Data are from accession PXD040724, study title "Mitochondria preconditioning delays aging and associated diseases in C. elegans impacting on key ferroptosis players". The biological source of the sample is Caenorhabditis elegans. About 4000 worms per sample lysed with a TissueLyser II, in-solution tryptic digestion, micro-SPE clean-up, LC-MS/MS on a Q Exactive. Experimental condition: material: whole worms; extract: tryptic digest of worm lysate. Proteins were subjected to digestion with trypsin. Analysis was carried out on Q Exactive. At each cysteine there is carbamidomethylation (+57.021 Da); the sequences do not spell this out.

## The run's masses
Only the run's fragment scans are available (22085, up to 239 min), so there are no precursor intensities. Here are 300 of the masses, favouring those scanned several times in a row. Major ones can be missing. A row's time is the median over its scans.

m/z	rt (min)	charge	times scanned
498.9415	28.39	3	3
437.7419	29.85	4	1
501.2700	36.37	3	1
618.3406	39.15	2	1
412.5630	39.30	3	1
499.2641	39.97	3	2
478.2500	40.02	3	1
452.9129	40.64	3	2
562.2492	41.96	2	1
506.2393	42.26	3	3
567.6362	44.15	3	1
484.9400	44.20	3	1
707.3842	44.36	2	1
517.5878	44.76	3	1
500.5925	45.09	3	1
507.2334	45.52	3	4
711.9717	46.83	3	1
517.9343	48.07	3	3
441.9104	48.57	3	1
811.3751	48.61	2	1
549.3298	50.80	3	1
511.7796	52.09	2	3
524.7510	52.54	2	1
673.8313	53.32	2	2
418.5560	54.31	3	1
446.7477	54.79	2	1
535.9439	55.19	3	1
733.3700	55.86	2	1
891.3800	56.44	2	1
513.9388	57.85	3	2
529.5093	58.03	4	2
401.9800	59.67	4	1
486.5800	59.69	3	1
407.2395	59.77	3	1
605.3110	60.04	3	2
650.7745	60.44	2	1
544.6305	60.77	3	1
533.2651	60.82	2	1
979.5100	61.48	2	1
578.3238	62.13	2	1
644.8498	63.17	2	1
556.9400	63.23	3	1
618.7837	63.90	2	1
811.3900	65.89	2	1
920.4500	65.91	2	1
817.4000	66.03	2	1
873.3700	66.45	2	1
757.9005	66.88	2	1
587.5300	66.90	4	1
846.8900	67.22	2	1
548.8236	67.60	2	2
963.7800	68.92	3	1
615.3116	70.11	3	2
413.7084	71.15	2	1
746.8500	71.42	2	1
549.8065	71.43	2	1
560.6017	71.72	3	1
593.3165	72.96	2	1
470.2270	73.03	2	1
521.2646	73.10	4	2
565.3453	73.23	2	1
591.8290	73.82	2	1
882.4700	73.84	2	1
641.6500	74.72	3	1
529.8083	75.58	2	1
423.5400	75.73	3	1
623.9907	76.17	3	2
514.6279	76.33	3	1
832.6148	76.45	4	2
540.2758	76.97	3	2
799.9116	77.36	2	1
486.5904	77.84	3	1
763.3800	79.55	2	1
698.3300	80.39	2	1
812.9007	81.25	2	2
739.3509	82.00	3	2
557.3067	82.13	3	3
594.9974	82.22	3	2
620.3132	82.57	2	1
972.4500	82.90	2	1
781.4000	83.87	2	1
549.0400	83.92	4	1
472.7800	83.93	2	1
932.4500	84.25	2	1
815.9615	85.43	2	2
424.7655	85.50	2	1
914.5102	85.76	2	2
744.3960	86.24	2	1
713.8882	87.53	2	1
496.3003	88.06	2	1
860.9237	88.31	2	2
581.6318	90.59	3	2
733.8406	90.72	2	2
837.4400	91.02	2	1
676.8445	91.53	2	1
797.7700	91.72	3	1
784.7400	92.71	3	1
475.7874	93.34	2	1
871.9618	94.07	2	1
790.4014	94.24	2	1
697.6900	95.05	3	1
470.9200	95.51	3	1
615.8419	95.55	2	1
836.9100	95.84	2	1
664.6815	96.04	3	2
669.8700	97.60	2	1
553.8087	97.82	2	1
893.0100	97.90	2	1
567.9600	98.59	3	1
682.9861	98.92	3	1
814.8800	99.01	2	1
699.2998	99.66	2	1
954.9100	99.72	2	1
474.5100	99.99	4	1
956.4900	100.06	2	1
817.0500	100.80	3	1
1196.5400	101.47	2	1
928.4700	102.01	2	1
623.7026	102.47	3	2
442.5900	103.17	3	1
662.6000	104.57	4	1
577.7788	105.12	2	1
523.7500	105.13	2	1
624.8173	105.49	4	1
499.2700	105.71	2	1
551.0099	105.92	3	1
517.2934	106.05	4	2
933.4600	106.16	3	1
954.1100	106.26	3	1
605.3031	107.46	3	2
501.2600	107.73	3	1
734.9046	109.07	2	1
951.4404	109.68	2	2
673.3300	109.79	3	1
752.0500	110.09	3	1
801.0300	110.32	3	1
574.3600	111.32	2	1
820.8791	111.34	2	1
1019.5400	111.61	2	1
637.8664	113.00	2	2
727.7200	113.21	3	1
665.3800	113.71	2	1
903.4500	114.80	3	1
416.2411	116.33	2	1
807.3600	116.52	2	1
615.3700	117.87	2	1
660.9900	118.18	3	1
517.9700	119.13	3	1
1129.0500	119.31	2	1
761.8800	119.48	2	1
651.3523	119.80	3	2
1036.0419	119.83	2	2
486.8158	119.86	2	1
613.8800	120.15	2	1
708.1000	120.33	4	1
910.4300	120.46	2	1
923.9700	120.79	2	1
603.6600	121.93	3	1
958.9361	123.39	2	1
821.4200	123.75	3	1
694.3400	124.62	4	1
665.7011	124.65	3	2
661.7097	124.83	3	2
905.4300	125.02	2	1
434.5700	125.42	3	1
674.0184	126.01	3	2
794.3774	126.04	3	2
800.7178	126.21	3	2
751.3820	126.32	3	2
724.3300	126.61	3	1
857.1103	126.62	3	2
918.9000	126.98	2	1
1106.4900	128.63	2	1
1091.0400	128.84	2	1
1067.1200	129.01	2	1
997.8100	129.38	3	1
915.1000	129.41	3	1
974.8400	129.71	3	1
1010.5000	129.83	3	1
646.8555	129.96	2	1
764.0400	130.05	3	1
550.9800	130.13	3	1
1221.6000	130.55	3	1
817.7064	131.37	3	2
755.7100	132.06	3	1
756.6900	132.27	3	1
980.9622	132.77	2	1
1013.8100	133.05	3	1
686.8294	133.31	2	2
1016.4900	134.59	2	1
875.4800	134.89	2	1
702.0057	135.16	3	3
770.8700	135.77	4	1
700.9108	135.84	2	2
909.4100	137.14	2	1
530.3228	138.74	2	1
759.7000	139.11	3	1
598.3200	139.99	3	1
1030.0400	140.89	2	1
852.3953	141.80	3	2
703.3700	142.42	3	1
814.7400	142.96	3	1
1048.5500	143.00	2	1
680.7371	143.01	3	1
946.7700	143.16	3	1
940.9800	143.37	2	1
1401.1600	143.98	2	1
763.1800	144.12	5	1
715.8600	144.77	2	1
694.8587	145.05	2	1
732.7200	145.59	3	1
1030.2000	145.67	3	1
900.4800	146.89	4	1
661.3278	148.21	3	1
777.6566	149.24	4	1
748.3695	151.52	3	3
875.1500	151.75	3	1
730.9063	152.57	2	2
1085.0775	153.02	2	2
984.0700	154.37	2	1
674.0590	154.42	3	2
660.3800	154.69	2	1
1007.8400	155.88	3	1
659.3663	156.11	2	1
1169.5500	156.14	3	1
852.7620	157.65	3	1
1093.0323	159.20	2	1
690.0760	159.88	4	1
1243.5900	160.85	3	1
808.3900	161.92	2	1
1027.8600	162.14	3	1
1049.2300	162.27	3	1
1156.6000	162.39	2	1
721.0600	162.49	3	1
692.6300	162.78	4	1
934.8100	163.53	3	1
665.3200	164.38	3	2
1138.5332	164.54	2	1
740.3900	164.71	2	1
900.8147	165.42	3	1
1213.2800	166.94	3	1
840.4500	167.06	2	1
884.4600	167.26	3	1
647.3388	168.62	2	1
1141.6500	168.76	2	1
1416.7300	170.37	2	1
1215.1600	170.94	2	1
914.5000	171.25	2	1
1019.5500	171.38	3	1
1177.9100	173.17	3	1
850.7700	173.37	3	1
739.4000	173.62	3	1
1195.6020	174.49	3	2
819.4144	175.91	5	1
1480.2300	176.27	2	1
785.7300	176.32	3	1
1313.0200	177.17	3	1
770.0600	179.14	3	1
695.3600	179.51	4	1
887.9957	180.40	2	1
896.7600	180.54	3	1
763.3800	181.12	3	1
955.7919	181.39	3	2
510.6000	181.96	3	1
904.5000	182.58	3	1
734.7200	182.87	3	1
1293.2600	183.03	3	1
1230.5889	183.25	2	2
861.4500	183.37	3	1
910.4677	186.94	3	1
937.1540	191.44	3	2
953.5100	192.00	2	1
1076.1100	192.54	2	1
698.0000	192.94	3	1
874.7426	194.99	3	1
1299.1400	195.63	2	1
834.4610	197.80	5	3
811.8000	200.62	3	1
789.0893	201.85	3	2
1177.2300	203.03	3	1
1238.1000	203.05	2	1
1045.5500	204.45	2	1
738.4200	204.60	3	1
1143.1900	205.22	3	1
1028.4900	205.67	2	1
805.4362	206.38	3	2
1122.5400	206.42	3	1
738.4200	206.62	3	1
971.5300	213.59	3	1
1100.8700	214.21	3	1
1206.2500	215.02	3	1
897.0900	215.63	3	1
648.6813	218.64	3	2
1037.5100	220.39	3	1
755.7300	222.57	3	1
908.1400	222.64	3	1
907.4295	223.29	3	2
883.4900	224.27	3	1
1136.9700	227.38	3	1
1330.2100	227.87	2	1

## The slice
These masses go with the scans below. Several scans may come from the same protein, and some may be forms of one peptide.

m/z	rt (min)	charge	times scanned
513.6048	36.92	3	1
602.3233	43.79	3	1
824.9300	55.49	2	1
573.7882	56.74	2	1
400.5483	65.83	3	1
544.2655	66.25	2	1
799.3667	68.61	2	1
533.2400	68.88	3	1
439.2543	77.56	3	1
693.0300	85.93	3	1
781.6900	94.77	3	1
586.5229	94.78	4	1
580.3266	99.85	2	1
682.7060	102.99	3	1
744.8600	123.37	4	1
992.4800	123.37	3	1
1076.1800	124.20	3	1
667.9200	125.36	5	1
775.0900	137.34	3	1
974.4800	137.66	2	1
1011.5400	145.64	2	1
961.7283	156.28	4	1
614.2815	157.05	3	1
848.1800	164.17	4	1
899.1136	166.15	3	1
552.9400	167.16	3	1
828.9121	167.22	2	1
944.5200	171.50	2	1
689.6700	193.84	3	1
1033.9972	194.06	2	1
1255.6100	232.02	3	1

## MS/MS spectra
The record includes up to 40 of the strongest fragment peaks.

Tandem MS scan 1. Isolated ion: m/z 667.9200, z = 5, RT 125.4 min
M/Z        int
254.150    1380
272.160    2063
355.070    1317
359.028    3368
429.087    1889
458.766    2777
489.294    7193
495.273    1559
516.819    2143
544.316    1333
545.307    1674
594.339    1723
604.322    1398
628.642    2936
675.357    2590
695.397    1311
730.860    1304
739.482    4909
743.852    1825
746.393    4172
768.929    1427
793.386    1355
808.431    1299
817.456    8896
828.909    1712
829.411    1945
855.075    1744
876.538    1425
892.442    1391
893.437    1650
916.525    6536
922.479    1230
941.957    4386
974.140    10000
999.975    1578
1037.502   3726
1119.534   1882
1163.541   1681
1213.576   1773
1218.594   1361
Ion assignments: 489.294 y(3) | 495.273 PIFH internal | 594.339 PIFHV internal | 604.322 y(4) | 675.357 y(5) | 743.852 y(12) 2+ | 746.393 y(6) | 793.386 y(13) 2+ | 828.909 y(14) 2+ | 829.411 y(14) 2+ isotope | 892.442 b(8)-H2O | 893.437 y(15) 2+ | 941.957 y(16) 2+ | 1119.534 y(9) | 1163.541 y(20) 2+ | 1218.594 y(10)
Peptide: VVGCPIFHVNVDDPEAVMHVCNVAADWRK selected as M+1 [45%] / VVGCPIFHVN(deam)VDDPEAVMHVCNVAADWRK [30%] / anything else [25%]
The extra dalton could be deamidation or an isotope peak.
Source protein: 2-oxoglutarate dehydrogenase, mitochondrial (ogdh-1, O61199), if the peptide is right

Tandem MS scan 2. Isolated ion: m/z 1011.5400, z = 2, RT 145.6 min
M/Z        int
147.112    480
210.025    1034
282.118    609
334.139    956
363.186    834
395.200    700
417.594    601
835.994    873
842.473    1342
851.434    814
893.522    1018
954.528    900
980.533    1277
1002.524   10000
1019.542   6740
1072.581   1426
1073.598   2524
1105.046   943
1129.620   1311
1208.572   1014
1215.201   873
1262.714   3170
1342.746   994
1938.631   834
Ion assignments: 147.112 y(1) | 363.186 y(3) | 1002.524 b(8) | 1019.542 y(9)
Peptide: DLDREFLLPPTTFISEK selected as M+1 [60%] / anything else [40%]
Source protein: 2-oxoglutarate dehydrogenase, mitochondrial (ogdh-1, O61199), if the peptide is right

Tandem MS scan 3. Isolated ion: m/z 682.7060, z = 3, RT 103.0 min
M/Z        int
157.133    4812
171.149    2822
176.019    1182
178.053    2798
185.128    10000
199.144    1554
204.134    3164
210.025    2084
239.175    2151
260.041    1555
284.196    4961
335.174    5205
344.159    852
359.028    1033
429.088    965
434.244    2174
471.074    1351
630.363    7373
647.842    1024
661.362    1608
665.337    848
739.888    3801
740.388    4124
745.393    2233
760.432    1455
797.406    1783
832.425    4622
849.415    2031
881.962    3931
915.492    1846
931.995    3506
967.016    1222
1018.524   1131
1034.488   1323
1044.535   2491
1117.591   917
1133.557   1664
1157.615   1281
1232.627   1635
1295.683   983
Ion assignments: 157.133 a(2) | 171.149 VV-CO internal | 185.128 b(2) | 199.144 VV internal | 204.134 y(2) | 284.196 b(3) | 335.174 y(3) | 434.244 y(4) | 630.363 y(6) | 647.842 y(12) 2+ | 739.888 y(14) 2+ | 740.388 y(14) 2+ isotope | 745.393 y(7) | 832.425 y(16) 2+ | 881.962 y(17) 2+ | 915.492 y(9) | 967.016 y(19) 2+ | 1044.535 y(10) | 1157.615 y(11)
Peptide: IAVVANPSHLEAVDPVVMGK [99%]
Source protein: 2-oxoglutarate dehydrogenase, mitochondrial (ogdh-1, O61199)

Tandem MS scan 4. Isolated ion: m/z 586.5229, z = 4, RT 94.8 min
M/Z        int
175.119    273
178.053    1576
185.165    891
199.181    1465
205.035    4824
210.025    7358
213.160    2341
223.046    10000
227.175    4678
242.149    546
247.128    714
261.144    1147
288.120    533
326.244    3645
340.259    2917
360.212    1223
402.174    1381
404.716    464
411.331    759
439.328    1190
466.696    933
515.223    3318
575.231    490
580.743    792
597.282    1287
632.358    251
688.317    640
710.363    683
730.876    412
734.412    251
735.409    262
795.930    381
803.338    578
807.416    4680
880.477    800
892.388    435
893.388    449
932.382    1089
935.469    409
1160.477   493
Ion assignments: 175.119 y(1) | 288.120 b(5) 2+ | 402.174 b(7) 2+ | 466.696 b(8) 2+ | 515.223 b(9) 2+ | 575.231 b(5) | 580.743 b(10) 2+ | 597.282 y(4) | 688.317 b(6) | 710.363 y(5) | 803.338 b(7) | 807.416 y(6) | 932.382 b(8) | 935.469 y(7) | 1160.477 b(10)
Peptide: HGHNELDEPMFTQPLMYQR [99%]
Source protein: 2-oxoglutarate dehydrogenase, mitochondrial (ogdh-1, O61199)

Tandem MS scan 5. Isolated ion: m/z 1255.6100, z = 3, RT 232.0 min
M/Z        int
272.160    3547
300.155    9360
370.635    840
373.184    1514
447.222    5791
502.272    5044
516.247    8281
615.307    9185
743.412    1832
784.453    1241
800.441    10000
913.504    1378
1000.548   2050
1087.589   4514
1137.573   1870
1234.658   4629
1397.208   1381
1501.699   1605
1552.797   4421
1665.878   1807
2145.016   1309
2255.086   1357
Ion assignments: nothing assigned
Peptide: unknown

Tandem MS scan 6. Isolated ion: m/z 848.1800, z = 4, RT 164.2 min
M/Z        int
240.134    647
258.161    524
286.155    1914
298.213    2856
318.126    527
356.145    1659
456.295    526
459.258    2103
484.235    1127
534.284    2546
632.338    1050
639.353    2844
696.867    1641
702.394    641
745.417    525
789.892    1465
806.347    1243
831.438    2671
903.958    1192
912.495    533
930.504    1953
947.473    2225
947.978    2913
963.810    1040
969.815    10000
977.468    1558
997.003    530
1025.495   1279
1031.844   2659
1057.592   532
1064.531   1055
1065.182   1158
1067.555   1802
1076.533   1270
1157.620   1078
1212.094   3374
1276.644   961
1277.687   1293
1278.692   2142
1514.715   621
Ion assignments: 286.155 y(2)-H2O | 298.213 b(3) | 356.145 PEE internal | 534.284 y(8) 2+ | 639.353 y(10) 2+ | 696.867 y(11) 2+ | 702.394 y(5) | 789.892 y(13) 2+ | 831.438 y(6) | 903.958 y(15) 2+ | 912.495 y(7)-H2O | 930.504 y(7) | 947.473 y(16) 2+ | 947.978 y(16) 2+ isotope | 997.003 y(17) 2+ | 1064.531 y(27) 3+ | 1067.555 y(8) | 1212.094 y(21) 2+ | 1277.687 y(10)
Peptide: VVVWPEEKPFEGVSLDADDPIHVEWVLER [90%]
Source protein: NEDD8-activating enzyme E1 catalytic subunit (rfl-1, Q19360)

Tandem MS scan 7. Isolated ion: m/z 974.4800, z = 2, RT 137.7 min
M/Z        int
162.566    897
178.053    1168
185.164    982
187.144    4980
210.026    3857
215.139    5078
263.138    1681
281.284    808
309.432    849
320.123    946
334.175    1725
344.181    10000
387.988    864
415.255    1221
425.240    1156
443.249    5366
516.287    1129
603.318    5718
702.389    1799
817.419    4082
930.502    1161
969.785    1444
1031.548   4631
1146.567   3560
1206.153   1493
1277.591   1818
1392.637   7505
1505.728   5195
Ion assignments: 187.144 a(2) | 215.139 b(2) | 344.181 b(3) | 415.255 a(4) | 425.240 b(4)-H2O | 443.249 b(4) | 516.287 y(4) | 603.318 y(5) | 702.389 y(6) | 817.419 y(7) | 930.502 y(8) | 1031.548 y(9) | 1146.567 y(10) | 1392.637 y(12) | 1505.728 y(13)
Peptide: TIEVIDMDTIDVSNLNR [90%]
Source protein: NEDD8-activating enzyme E1 catalytic subunit (rfl-1, Q19360)

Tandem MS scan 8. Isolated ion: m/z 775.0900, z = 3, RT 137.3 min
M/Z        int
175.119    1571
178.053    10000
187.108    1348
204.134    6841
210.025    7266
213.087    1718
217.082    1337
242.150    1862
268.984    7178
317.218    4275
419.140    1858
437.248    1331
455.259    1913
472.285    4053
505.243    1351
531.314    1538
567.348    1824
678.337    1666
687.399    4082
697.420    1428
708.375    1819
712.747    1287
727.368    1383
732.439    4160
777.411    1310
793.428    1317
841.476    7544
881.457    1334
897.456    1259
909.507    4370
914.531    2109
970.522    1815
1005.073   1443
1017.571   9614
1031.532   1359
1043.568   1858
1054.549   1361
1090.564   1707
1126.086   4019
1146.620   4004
Ion assignments: 187.108 y(2)-NH3 | 204.134 y(2) | 213.087 b(2) | 317.218 y(3) | 455.259 b(9) 2+ | 567.348 b(5) | 687.399 y(6) | 727.368 y(13)-NH3 2+ | 777.411 y(14)-H2O 2+ | 909.507 b(9) | 914.531 y(8) | 1043.568 y(9)
Peptide: DPLKLPSTGIEQENIEQIIGK selected as M+1 [85%] / anything else [15%]
Source protein: 2-oxoglutarate dehydrogenase, mitochondrial (ogdh-1, O61199)

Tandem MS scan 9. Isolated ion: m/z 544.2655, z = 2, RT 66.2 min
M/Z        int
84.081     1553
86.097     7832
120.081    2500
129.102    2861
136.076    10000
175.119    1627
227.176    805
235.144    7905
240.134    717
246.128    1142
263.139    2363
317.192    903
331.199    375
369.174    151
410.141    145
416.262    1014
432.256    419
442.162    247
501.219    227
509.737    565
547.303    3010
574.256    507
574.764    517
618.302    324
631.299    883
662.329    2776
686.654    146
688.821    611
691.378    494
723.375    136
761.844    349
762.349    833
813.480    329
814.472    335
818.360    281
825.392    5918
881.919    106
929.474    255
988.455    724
Ion assignments: 136.076 Imm-Y | 175.119 y(1) | 235.144 a(2) | 263.139 b(2) | 317.192 y(3) | 410.141 YDM internal | 416.262 y(4) | 442.162 YYD internal | 547.303 y(5) | 662.329 y(6) | 825.392 y(7) | 988.455 y(8)
Peptide: VYYDMVAAR [99%]
Source protein: 2-oxoglutarate dehydrogenase, mitochondrial (ogdh-1, O61199)

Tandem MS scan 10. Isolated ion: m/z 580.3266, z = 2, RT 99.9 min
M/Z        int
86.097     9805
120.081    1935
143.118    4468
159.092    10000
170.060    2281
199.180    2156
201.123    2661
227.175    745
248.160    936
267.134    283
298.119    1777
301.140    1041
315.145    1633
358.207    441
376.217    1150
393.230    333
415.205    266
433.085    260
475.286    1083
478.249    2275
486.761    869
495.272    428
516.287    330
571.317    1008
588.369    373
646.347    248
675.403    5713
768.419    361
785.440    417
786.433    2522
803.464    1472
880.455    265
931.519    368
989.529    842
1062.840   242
Ion assignments: 86.097 Imm-L/I | 143.118 a(2) | 159.092 Imm-W | 201.123 SI internal | 248.160 y(2) | 315.145 WQ internal | 358.207 y(3)-H2O | 376.217 y(3) | 393.230 y(7)-H2O 2+ | 475.286 y(4) | 486.761 y(8)-NH3 2+ | 495.272 y(8) 2+ | 571.317 p-H2O 2+ | 588.369 y(5) | 675.403 y(6) | 786.433 y(7)-NH3 | 803.464 y(7) | 989.529 y(8)
Peptide: GIWQSIVQTK [99%]
Source protein: ATP synthase subunit e, mitochondrial (CELE_F44E5.1, Q9XU97)

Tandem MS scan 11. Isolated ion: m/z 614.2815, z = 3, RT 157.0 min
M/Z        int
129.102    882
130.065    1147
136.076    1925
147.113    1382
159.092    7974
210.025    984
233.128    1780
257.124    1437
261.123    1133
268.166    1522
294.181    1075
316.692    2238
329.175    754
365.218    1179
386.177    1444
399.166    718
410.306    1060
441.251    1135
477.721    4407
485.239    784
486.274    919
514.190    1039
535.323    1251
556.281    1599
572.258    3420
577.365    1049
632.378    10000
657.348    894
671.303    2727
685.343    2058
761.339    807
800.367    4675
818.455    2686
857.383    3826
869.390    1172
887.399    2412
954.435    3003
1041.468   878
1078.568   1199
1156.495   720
Ion assignments: 129.102 y(1)-H2O | 147.113 y(1) | 159.092 Imm-W | 294.181 y(2) | 386.177 b(3) | 399.166 PWD internal | 441.251 y(3) | 477.721 y(7) 2+ | 514.190 PWDD internal | 556.281 y(4) | 572.258 b(4) | 657.348 a(5) | 671.303 y(5) | 685.343 b(5) | 800.367 b(6) | 857.383 y(6) | 869.390 b(7)-H2O | 887.399 b(7) | 954.435 y(7) | 1041.468 y(8) | 1156.495 y(9)
Peptide: NRDWLDSPWDDFFK [99%]
Source protein: 2-oxoglutarate dehydrogenase, mitochondrial (ogdh-1, O61199)

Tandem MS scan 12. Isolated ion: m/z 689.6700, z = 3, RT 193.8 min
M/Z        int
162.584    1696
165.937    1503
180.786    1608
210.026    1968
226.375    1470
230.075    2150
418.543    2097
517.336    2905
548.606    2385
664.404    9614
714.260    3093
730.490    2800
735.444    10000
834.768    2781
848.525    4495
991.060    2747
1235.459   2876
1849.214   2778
Ion assignments: 230.075 b(2) | 517.336 y(5) | 664.404 y(6) | 735.444 y(7) | 848.525 y(8)
Peptide: DNSLDWACGEALAFGSLLK [90%]
Source protein: 2-oxoglutarate dehydrogenase, mitochondrial (ogdh-1, O61199)

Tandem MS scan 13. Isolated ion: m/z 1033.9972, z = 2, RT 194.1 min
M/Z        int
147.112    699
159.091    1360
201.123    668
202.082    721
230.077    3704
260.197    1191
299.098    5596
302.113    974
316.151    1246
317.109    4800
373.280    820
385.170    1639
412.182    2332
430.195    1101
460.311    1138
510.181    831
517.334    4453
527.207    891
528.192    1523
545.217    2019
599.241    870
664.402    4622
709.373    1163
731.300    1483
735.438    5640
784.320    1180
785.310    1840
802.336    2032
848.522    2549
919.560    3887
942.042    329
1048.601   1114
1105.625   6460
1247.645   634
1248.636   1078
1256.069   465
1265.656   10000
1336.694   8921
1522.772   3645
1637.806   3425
The same neutral mass as scan 12, at another charge and at about the same time. The peaks in common include scan 12's b(2), y(5), y(6), y(7) and y(8).
Ion assignments: 147.112 y(1) | 159.091 Imm-W | 201.123 SL internal | 202.082 a(2) | 230.077 b(2) | 260.197 y(2) | 299.098 b(3)-H2O | 302.113 DW internal | 316.151 SLD internal | 317.109 b(3) | 373.280 y(3) | 412.182 b(4)-H2O | 430.195 b(4) | 460.311 y(4) | 517.334 y(5) | 527.207 b(5)-H2O | 528.192 b(5)-NH3 | 545.217 b(5) | 664.402 y(6) | 731.300 b(6) | 735.438 y(7) | 784.320 b(7)-H2O | 785.310 b(7)-NH3 | 802.336 b(7) | 848.522 y(8) | 919.560 y(9) | 1048.601 y(10) | 1105.625 y(11) | 1247.645 y(12)-H2O | 1248.636 y(12)-NH3 | 1265.656 y(12) | 1336.694 y(13) | 1522.772 y(14) | 1637.806 y(15)
Peptide: DNSLDWACGEALAFGSLLK [99%]
Source protein: 2-oxoglutarate dehydrogenase, mitochondrial (ogdh-1, O61199)

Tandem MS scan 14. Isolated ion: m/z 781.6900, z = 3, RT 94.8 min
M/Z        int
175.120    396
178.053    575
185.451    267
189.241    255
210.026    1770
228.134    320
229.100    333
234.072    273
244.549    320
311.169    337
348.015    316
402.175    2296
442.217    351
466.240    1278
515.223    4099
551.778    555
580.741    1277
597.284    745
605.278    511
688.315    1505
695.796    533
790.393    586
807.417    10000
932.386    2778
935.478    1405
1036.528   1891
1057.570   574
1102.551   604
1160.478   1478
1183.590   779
The same neutral mass as scan 4, in a different charge state and at about the same time. The peaks in common include scan 4's b(8), b(9) 2+, b(10), b(10) 2+, y(1), y(4), y(6) and y(7).
Ion assignments: 175.120 y(1) | 229.100 PM internal | 402.175 b(7) 2+ | 466.240 y(3) | 515.223 b(9) 2+ | 580.741 b(10) 2+ | 597.284 y(4) | 605.278 PMFTQ internal | 688.315 b(6) | 695.796 b(12)-H2O 2+ | 790.393 y(6)-NH3 | 807.417 y(6) | 932.386 b(8) | 935.478 y(7) | 1036.528 y(8) | 1160.478 b(10) | 1183.590 y(9)
Peptide: HGHNELDEPMFTQPLMYQR [99%]
Source protein: 2-oxoglutarate dehydrogenase, mitochondrial (ogdh-1, O61199)

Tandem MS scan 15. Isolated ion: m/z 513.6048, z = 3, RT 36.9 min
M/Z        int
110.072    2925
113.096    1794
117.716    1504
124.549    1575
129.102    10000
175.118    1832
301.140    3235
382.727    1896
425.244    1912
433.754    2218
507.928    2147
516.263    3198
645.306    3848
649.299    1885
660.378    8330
Ion assignments: 110.072 Imm-H | 175.118 y(1) | 507.928 p-NH3 3+ | 516.263 y(4) | 645.306 y(5) | 660.378 b(5)
Peptide: RLYLNPHEHFGR [90%]
Source protein: ATP synthase subunit e, mitochondrial (CELE_F44E5.1, Q9XU97)

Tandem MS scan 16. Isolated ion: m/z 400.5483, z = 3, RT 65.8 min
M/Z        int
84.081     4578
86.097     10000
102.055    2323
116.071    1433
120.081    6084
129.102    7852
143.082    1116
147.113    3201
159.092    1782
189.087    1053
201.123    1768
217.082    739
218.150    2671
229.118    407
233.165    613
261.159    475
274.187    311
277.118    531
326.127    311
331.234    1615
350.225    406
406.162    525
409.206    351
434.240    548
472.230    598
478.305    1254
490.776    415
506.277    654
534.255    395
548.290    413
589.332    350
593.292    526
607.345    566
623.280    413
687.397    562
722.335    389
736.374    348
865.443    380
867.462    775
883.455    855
Ion assignments: 84.081 Imm-K-NH3 | 86.097 Imm-L/I | 102.055 Imm-E | 120.081 Imm-F | 129.102 y(1)-H2O | 147.113 y(1) | 189.087 b(2) | 201.123 y(2)-NH3 | 218.150 y(2) | 233.165 FL-CO internal | 261.159 FL internal | 277.118 FE internal | 331.234 y(3) | 406.162 FEE internal | 478.305 y(4) | 506.277 y(8) 2+ | 534.255 KFEE internal | 548.290 y(9)-NH3 2+ | 589.332 y(5)-H2O | 593.292 b(5) | 607.345 y(5) | 722.335 b(6) | 865.443 y(7)-H2O | 883.455 y(7)
Peptide: STKFEEFLAK [99%]
Source protein: 2-oxoglutarate dehydrogenase, mitochondrial (ogdh-1, O61199)

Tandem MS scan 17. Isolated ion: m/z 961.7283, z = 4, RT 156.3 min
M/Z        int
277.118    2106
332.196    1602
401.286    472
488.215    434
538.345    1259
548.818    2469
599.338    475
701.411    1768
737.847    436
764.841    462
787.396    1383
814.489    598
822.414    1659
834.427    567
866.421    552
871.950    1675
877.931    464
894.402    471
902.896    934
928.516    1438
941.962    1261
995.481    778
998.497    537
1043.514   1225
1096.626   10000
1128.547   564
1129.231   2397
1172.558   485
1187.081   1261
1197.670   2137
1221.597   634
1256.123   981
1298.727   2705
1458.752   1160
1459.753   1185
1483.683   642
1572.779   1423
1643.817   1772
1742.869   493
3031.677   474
Ion assignments: 277.118 FE internal | 332.196 b(3) | 401.286 y(3) | 538.345 y(4) | 548.818 y(9) 2+ | 599.338 y(10) 2+ | 701.411 y(5) | 814.489 y(6) | 822.414 y(14) 2+ | 871.950 y(15) 2+ | 1096.626 y(9) | 1128.547 y(29) 3+ | 1197.670 y(10) | 1298.727 y(11) | 1458.752 y(12) | 1459.753 y(12) isotope | 1572.779 y(13) | 1643.817 y(14) | 1742.869 y(15)
Peptide: IAFEGTFEAQQLHDTNWIVANCTTPANIYHLLR [90%]
Source protein: 2-oxoglutarate dehydrogenase, mitochondrial (ogdh-1, O61199)

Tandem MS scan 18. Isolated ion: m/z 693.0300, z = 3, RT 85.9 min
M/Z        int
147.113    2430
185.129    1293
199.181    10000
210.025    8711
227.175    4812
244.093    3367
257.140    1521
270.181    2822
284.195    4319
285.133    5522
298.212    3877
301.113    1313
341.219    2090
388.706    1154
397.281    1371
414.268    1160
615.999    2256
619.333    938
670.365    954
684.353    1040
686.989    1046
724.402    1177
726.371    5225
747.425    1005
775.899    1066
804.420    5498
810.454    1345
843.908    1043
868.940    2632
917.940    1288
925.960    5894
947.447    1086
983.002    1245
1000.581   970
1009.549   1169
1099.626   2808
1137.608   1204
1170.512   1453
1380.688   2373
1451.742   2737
Ion assignments: 147.113 y(1) | 199.181 a(2) | 227.175 b(2) | 244.093 NE internal | 301.113 NEG internal | 341.219 b(3) | 619.333 y(5) | 726.371 y(12) 2+ | 747.425 y(6) | 775.899 y(13) 2+ | 804.420 y(14) 2+ | 868.940 y(15) 2+ | 925.960 y(16) 2+ | 1009.549 y(8) | 1137.608 y(9) | 1380.688 y(11) | 1451.742 y(12)
Peptide: ILNEGVANEQYVKEELTK [99%]
Source protein: 2-oxoglutarate dehydrogenase, mitochondrial (ogdh-1, O61199)

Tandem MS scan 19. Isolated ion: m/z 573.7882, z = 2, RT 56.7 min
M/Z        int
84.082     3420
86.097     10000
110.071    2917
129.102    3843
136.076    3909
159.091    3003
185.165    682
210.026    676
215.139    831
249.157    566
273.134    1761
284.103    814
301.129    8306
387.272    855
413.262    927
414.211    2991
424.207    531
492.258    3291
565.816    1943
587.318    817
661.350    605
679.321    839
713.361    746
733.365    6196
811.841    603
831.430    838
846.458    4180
Ion assignments: 86.097 Imm-L/I | 110.071 Imm-H | 136.076 Imm-Y | 273.134 a(2) | 301.129 b(2) | 414.211 b(3) | 492.258 y(8) 2+ | 733.365 y(6) | 846.458 y(7)
Peptide: YHLGVCIER [90%]
Source protein: 2-oxoglutarate dehydrogenase, mitochondrial (ogdh-1, O61199)

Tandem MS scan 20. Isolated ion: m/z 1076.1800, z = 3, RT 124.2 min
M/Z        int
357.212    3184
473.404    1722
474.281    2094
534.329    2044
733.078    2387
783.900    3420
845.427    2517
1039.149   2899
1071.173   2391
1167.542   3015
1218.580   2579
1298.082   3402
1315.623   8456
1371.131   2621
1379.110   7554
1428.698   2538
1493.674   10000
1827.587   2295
Ion assignments: 357.212 b(3) | 474.281 y(3) | 845.427 y(6) | 1315.623 y(10) | 1379.110 y(22) 2+ | 1428.698 y(11)
Peptide: LKDIYCTSTGVEYMHLNNLEQQDWIR [60%] / anything else [40%]
Source protein: 2-oxoglutarate dehydrogenase, mitochondrial (ogdh-1, O61199), if the peptide is right

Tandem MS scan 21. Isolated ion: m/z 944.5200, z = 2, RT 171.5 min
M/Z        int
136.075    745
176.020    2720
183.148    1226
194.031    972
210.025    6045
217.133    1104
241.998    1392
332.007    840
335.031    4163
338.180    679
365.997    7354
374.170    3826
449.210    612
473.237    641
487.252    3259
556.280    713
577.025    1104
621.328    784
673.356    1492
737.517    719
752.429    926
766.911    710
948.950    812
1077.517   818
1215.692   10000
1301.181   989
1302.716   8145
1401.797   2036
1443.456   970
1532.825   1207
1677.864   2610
Ion assignments: 183.148 a(2) | 374.170 PFE internal | 473.237 PFEV internal | 487.252 b(4) | 673.356 b(6) | 1215.692 y(11) | 1302.716 y(12) | 1401.797 y(13)
Peptide: LPFEVSPSSTLESLIIR [60%] / anything else [40%]
Source protein: NEDD8-activating enzyme E1 catalytic subunit (rfl-1, Q19360), if the peptide is right

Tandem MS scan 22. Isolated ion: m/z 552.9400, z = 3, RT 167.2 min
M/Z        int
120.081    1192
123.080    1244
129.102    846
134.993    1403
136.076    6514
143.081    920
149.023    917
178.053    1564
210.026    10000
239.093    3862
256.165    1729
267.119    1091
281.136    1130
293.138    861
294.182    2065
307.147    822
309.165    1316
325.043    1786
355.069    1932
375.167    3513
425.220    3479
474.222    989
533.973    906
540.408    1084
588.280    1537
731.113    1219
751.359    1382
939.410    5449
Ion assignments: 120.081 Imm-F | 129.102 y(1)-H2O | 136.076 Imm-Y | 143.081 b(2) | 256.165 b(3) | 294.182 y(2) | 425.220 y(3) | 588.280 y(4) | 751.359 y(5) | 939.410 y(7)
Peptide: AALLSYVGMYYMFK [90%]
Source protein: ATP synthase subunit e, mitochondrial (CELE_F44E5.1, Q9XU97)

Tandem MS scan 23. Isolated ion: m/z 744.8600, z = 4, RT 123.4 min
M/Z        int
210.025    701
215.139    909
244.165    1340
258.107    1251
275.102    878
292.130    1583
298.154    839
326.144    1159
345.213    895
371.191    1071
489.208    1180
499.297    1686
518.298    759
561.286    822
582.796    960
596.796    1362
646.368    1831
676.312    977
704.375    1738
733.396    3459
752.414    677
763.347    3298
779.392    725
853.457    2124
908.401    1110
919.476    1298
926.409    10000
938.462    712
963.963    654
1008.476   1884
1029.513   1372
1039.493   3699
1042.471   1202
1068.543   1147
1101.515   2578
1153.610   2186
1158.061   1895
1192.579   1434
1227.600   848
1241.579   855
Ion assignments: 258.107 GAE internal | 275.102 b(2)-NH3 | 292.130 b(2) | 371.191 GAEI internal | 499.297 y(4) | 646.368 y(5) | 733.396 y(6) | 779.392 y(13) 2+ | 919.476 y(7) | 938.462 y(24) 3+ | 963.963 y(16)-H2O 2+ | 1008.476 y(17) 2+ | 1029.513 y(9)-H2O | 1101.515 y(18) 2+ | 1158.061 y(19) 2+
Peptide: YQGAEILWAQ(deam)EEHKNMGAWSFVQPR [70%] / YQGAEILWAQEEHKN(deam)MGAWSFVQPR [15%] / anything else [15%]
Same sequence; the site is what is uncertain.
Source protein: 2-oxoglutarate dehydrogenase, mitochondrial (ogdh-1, O61199)

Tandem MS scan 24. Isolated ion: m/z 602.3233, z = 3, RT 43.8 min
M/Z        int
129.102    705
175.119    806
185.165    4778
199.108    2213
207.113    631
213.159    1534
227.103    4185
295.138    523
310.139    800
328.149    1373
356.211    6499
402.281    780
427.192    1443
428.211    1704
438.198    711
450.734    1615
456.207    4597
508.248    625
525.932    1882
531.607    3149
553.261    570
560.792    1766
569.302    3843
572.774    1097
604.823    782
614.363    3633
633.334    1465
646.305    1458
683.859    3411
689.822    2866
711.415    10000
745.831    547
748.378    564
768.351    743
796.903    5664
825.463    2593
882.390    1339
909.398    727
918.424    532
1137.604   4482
Ion assignments: 175.119 y(1) | 185.165 a(2) | 199.108 PE-CO internal | 213.159 b(2) | 227.103 PE internal | 310.139 PPD internal | 328.149 PET internal | 356.211 y(6) 2+ | 402.281 y(3) | 427.192 PSQN internal | 456.207 PETGA internal | 531.607 y(15) 3+ | 553.261 PETGAP internal | 560.792 y(10)-NH3 2+ | 569.302 y(10) 2+ | 604.823 y(11) 2+ | 614.363 y(5) | 633.334 y(12) 2+ | 683.859 y(13) 2+ | 711.415 y(6) | 748.378 y(14) 2+ | 796.903 y(15) 2+ | 825.463 y(7) | 1137.604 y(10)
Peptide: VIPETGAPSQNPPDVKR [99%]
Source protein: 2-oxoglutarate dehydrogenase, mitochondrial (ogdh-1, O61199)

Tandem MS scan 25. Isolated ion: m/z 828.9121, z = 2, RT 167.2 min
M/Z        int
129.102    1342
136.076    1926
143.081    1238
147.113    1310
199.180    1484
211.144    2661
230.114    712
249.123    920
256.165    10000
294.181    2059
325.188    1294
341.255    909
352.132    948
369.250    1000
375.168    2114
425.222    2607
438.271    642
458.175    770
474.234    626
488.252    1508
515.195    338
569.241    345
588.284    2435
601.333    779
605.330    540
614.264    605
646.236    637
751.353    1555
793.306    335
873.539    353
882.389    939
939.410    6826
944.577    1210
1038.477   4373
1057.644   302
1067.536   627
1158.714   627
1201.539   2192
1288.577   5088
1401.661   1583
Same neutral mass as scan 22, in a different charge state and at about the same time. The peaks in common include that scan's b(2), b(3), y(2), y(3), y(4), y(5) and y(7).
Ion assignments: 129.102 y(1)-H2O | 136.076 Imm-Y | 143.081 b(2) | 147.113 y(1) | 256.165 b(3) | 294.181 y(2) | 341.255 a(4) | 352.132 GMY internal | 369.250 b(4) | 425.222 y(3) | 438.271 b(5)-H2O | 458.175 MYY internal | 515.195 GMYY internal | 588.284 y(4) | 601.333 b(6)-H2O | 751.353 y(5) | 882.389 y(6) | 939.410 y(7) | 1038.477 y(8) | 1201.539 y(9) | 1288.577 y(10) | 1401.661 y(11)
Peptide: AALLSYVGMYYMFK [99%]
Source protein: ATP synthase subunit e, mitochondrial (CELE_F44E5.1, Q9XU97)

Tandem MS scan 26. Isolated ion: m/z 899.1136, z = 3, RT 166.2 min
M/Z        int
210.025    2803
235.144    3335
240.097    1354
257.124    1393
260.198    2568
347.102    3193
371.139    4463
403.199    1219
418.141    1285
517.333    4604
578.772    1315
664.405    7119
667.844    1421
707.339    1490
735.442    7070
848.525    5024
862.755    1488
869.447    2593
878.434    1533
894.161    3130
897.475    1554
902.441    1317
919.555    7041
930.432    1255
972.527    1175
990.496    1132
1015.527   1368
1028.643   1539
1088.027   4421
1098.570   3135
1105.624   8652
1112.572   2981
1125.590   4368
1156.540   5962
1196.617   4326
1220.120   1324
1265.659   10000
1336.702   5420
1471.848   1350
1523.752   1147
Against scan 12, the neutral mass is about 628.33 Da heavier. Shared peaks include that scan's y(5), y(6), y(7) and y(8).
Ion assignments: 240.097 b(2)-NH3 | 257.124 b(2) | 260.198 y(2) | 347.102 CGE internal | 371.139 b(3)-NH3 | 418.141 ACGE internal | 517.333 y(5) | 578.772 b(10)-NH3 2+ | 664.405 y(6) | 707.339 b(12)-NH3 2+ | 735.442 y(7) | 848.525 y(8) | 919.555 y(9) | 1105.624 y(11) | 1156.540 b(10)-NH3 | 1220.120 y(22) 2+ | 1265.659 y(12) | 1336.702 y(13)
Peptide: QQMLKDNSLDWACGEALAFGSLLK [90%]
Source protein: 2-oxoglutarate dehydrogenase, mitochondrial (ogdh-1, O61199)

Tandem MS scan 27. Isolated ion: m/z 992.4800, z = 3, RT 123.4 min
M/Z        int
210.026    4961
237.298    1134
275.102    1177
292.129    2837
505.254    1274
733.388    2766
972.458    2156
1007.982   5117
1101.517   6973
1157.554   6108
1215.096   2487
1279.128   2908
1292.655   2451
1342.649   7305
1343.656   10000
Ion assignments: 275.102 b(2)-NH3 | 292.129 b(2) | 733.388 y(6) | 972.458 y(16) 2+ | 1007.982 y(17) 2+ | 1157.554 y(19) 2+ | 1342.649 y(23) 2+
Peptide: YQGAEILWAQEEHKNMGAWSFVQPR [60%] / anything else [40%]
Source protein: 2-oxoglutarate dehydrogenase, mitochondrial (ogdh-1, O61199), if the peptide is right

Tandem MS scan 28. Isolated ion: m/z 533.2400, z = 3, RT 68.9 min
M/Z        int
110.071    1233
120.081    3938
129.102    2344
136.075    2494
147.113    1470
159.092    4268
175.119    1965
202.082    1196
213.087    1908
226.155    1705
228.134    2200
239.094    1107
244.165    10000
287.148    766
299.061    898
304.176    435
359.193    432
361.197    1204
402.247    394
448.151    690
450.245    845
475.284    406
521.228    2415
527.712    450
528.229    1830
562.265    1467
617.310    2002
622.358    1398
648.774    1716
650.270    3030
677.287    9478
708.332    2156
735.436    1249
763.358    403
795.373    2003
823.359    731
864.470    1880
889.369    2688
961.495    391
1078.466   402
Ion assignments: 120.081 Imm-F | 129.102 y(1)-H2O | 136.075 Imm-Y | 147.113 y(1) | 159.092 Imm-W | 213.087 DP internal | 226.155 y(2)-H2O | 244.165 y(2) | 287.148 b(2)-NH3 | 304.176 b(2) | 359.193 y(3) | 562.265 b(4) | 677.287 b(5) | 708.332 y(5) | 823.359 y(6) | 889.369 b(7)
Peptide: FREEDPDWYDPK selected as M+1 [90%]

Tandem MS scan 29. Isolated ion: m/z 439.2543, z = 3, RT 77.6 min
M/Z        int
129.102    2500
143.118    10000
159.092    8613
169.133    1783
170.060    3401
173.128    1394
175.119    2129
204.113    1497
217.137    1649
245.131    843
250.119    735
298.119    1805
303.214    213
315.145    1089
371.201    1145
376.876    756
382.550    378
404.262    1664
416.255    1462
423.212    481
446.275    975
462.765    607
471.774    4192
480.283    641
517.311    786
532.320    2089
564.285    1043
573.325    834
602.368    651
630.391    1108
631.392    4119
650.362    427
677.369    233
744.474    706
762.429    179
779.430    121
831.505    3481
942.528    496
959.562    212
Against scan 10, the neutral mass is about 156.10 Da heavier. Moved by the same mass: scan 10's y(2) to 404.262 (y(3) here), y(3) to 532.320 (y(4) here), y(4) to 631.392 (y(5) here), y(5) to 744.474 (y(6) here), y(6) to 831.505 (y(7) here).
Ion assignments: 143.118 a(2) | 159.092 Imm-W | 175.119 y(1) | 303.214 y(2) | 315.145 WQ internal | 382.550 y(9) 3+ | 404.262 y(3) | 416.255 y(7) 2+ | 471.774 y(8)-NH3 2+ | 480.283 y(8) 2+ | 532.320 y(4) | 573.325 y(9) 2+ | 631.392 y(5) | 744.474 y(6) | 831.505 y(7) | 942.528 y(8)-NH3 | 959.562 y(8)
Peptide: GIWQSIVQTKR [99%]
Source protein: ATP synthase subunit e, mitochondrial (CELE_F44E5.1, Q9XU97)

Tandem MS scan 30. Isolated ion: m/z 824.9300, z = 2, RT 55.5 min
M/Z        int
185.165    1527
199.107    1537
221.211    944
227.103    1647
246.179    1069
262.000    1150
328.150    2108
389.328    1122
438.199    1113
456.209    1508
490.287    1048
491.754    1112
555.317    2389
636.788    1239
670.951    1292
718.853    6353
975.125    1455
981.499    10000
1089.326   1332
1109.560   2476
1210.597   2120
Against scan 24, the neutral mass is about 156.10 Da lighter. Shifted by that mass, divided by the ion's charge: that scan's y(3) to 246.179 (y(2) here), y(6) to 555.317 (y(5) here), y(10) to 981.499 (y(9) here), y(15) 2+ to 718.853 (y(14) 2+ here).
Ion assignments: 185.165 a(2) | 199.107 PE-CO internal | 227.103 PE internal | 246.179 y(2) | 328.150 PET internal | 456.209 PETGA internal | 555.317 y(5) | 718.853 y(14) 2+ | 981.499 y(9) | 1109.560 y(11) | 1210.597 y(12)
Peptide: VIPETGAPSQNPPDVK [90%]
Source protein: 2-oxoglutarate dehydrogenase, mitochondrial (ogdh-1, O61199)

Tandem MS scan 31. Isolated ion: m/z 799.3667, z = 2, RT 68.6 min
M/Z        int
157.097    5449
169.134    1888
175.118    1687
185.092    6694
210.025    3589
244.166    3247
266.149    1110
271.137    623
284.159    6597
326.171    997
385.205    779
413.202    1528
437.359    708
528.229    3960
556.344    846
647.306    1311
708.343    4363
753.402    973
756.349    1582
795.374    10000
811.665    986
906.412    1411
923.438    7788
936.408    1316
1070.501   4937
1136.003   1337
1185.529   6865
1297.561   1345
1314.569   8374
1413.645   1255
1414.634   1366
Ion assignments: 157.097 a(2) | 175.118 y(1) | 185.092 b(2) | 266.149 b(3)-H2O | 284.159 b(3) | 326.171 PVE internal | 413.202 b(4) | 528.229 b(5) | 708.343 y(6) | 795.374 y(7) | 906.412 y(8)-NH3 | 923.438 y(8) | 1070.501 y(9) | 1185.529 y(10) | 1314.569 y(11) | 1413.645 y(12)
Peptide: SPVEDFQSGSNFQR [99%]
Source protein: 2-oxoglutarate dehydrogenase, mitochondrial (ogdh-1, O61199)

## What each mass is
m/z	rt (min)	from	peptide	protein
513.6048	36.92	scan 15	RLYLNPHEHFGR	ATP synthase subunit e, mitochondrial (Q9XU97)
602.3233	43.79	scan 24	VIPETGAPSQNPPDVKR	ogdh-1
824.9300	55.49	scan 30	VIPETGAPSQNPPDVK	ogdh-1
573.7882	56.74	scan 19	YHLGVCIER	ogdh-1
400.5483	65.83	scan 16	STKFEEFLAK	ogdh-1
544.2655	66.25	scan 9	VYYDMVAAR	ogdh-1
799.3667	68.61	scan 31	SPVEDFQSGSNFQR	ogdh-1
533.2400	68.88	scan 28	FREEDPDWYDPK selected as M+1	-
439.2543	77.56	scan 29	GIWQSIVQTKR	ATP synthase subunit e, mitochondrial (Q9XU97)
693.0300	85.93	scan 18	ILNEGVANEQYVKEELTK	ogdh-1
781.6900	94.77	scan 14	HGHNELDEPMFTQPLMYQR	ogdh-1
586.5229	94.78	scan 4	HGHNELDEPMFTQPLMYQR	ogdh-1
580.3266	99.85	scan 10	GIWQSIVQTK	ATP synthase subunit e, mitochondrial (Q9XU97)
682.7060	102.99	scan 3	IAVVANPSHLEAVDPVVMGK	ogdh-1
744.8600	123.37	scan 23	YQGAEILWAQ(deam)EEHKNMGAWSFVQPR (site uncertain)	ogdh-1
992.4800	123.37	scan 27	YQGAEILWAQEEHKNMGAWSFVQPR (uncertain)	ogdh-1, if the peptide is right
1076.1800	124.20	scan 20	LKDIYCTSTGVEYMHLNNLEQQDWIR (uncertain)	ogdh-1, if the peptide is right
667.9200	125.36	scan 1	VVGCPIFHVNVDDPEAVMHVCNVAADWRK selected as M+1 (only a guess)	ogdh-1, if the peptide is right
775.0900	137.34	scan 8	DPLKLPSTGIEQENIEQIIGK selected as M+1	ogdh-1
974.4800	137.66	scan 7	TIEVIDMDTIDVSNLNR	rfl-1
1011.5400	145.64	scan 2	DLDREFLLPPTTFISEK selected as M+1 (uncertain)	ogdh-1, if the peptide is right
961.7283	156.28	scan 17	IAFEGTFEAQQLHDTNWIVANCTTPANIYHLLR	ogdh-1
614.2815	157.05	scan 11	NRDWLDSPWDDFFK	ogdh-1
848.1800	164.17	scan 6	VVVWPEEKPFEGVSLDADDPIHVEWVLER	rfl-1
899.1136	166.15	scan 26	QQMLKDNSLDWACGEALAFGSLLK	ogdh-1
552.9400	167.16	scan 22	AALLSYVGMYYMFK	ATP synthase subunit e, mitochondrial (Q9XU97)
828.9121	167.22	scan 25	AALLSYVGMYYMFK	ATP synthase subunit e, mitochondrial (Q9XU97)
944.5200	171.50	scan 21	LPFEVSPSSTLESLIIR (uncertain)	rfl-1, if the peptide is right
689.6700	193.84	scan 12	DNSLDWACGEALAFGSLLK	ogdh-1
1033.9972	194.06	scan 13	DNSLDWACGEALAFGSLLK	ogdh-1
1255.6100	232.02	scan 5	unassigned	-

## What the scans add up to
- Scans 3, 4, 8, 9, 11, 12, 13, 14, 16, 17, 18, 19, 23, 24, 26, 30 and 31: 15 peptides of 2-oxoglutarate dehydrogenase, mitochondrial (ogdh-1, O61199). These scans cover residues 266-275, 353-361, 372-391, 515-533, 548-565, 585-598, 601-621, 643-666, 813-845, 872-902, 910-918 and 950-974 of its 1029 residues. Scans 1, 2, 20 and 27 may belong here too.
- Scans 6 and 7: 2 peptides of NEDD8-activating enzyme E1 catalytic subunit (rfl-1, Q19360). These scans cover residues 68-84 and 229-257 of its 430 residues. Scan 21 may belong here too.
- Scans 10, 15, 22, 25 and 29: 4 peptides of ATP synthase subunit e, mitochondrial (CELE_F44E5.1, Q9XU97). These scans cover residues 7-28 and 34-47 of its 78 residues.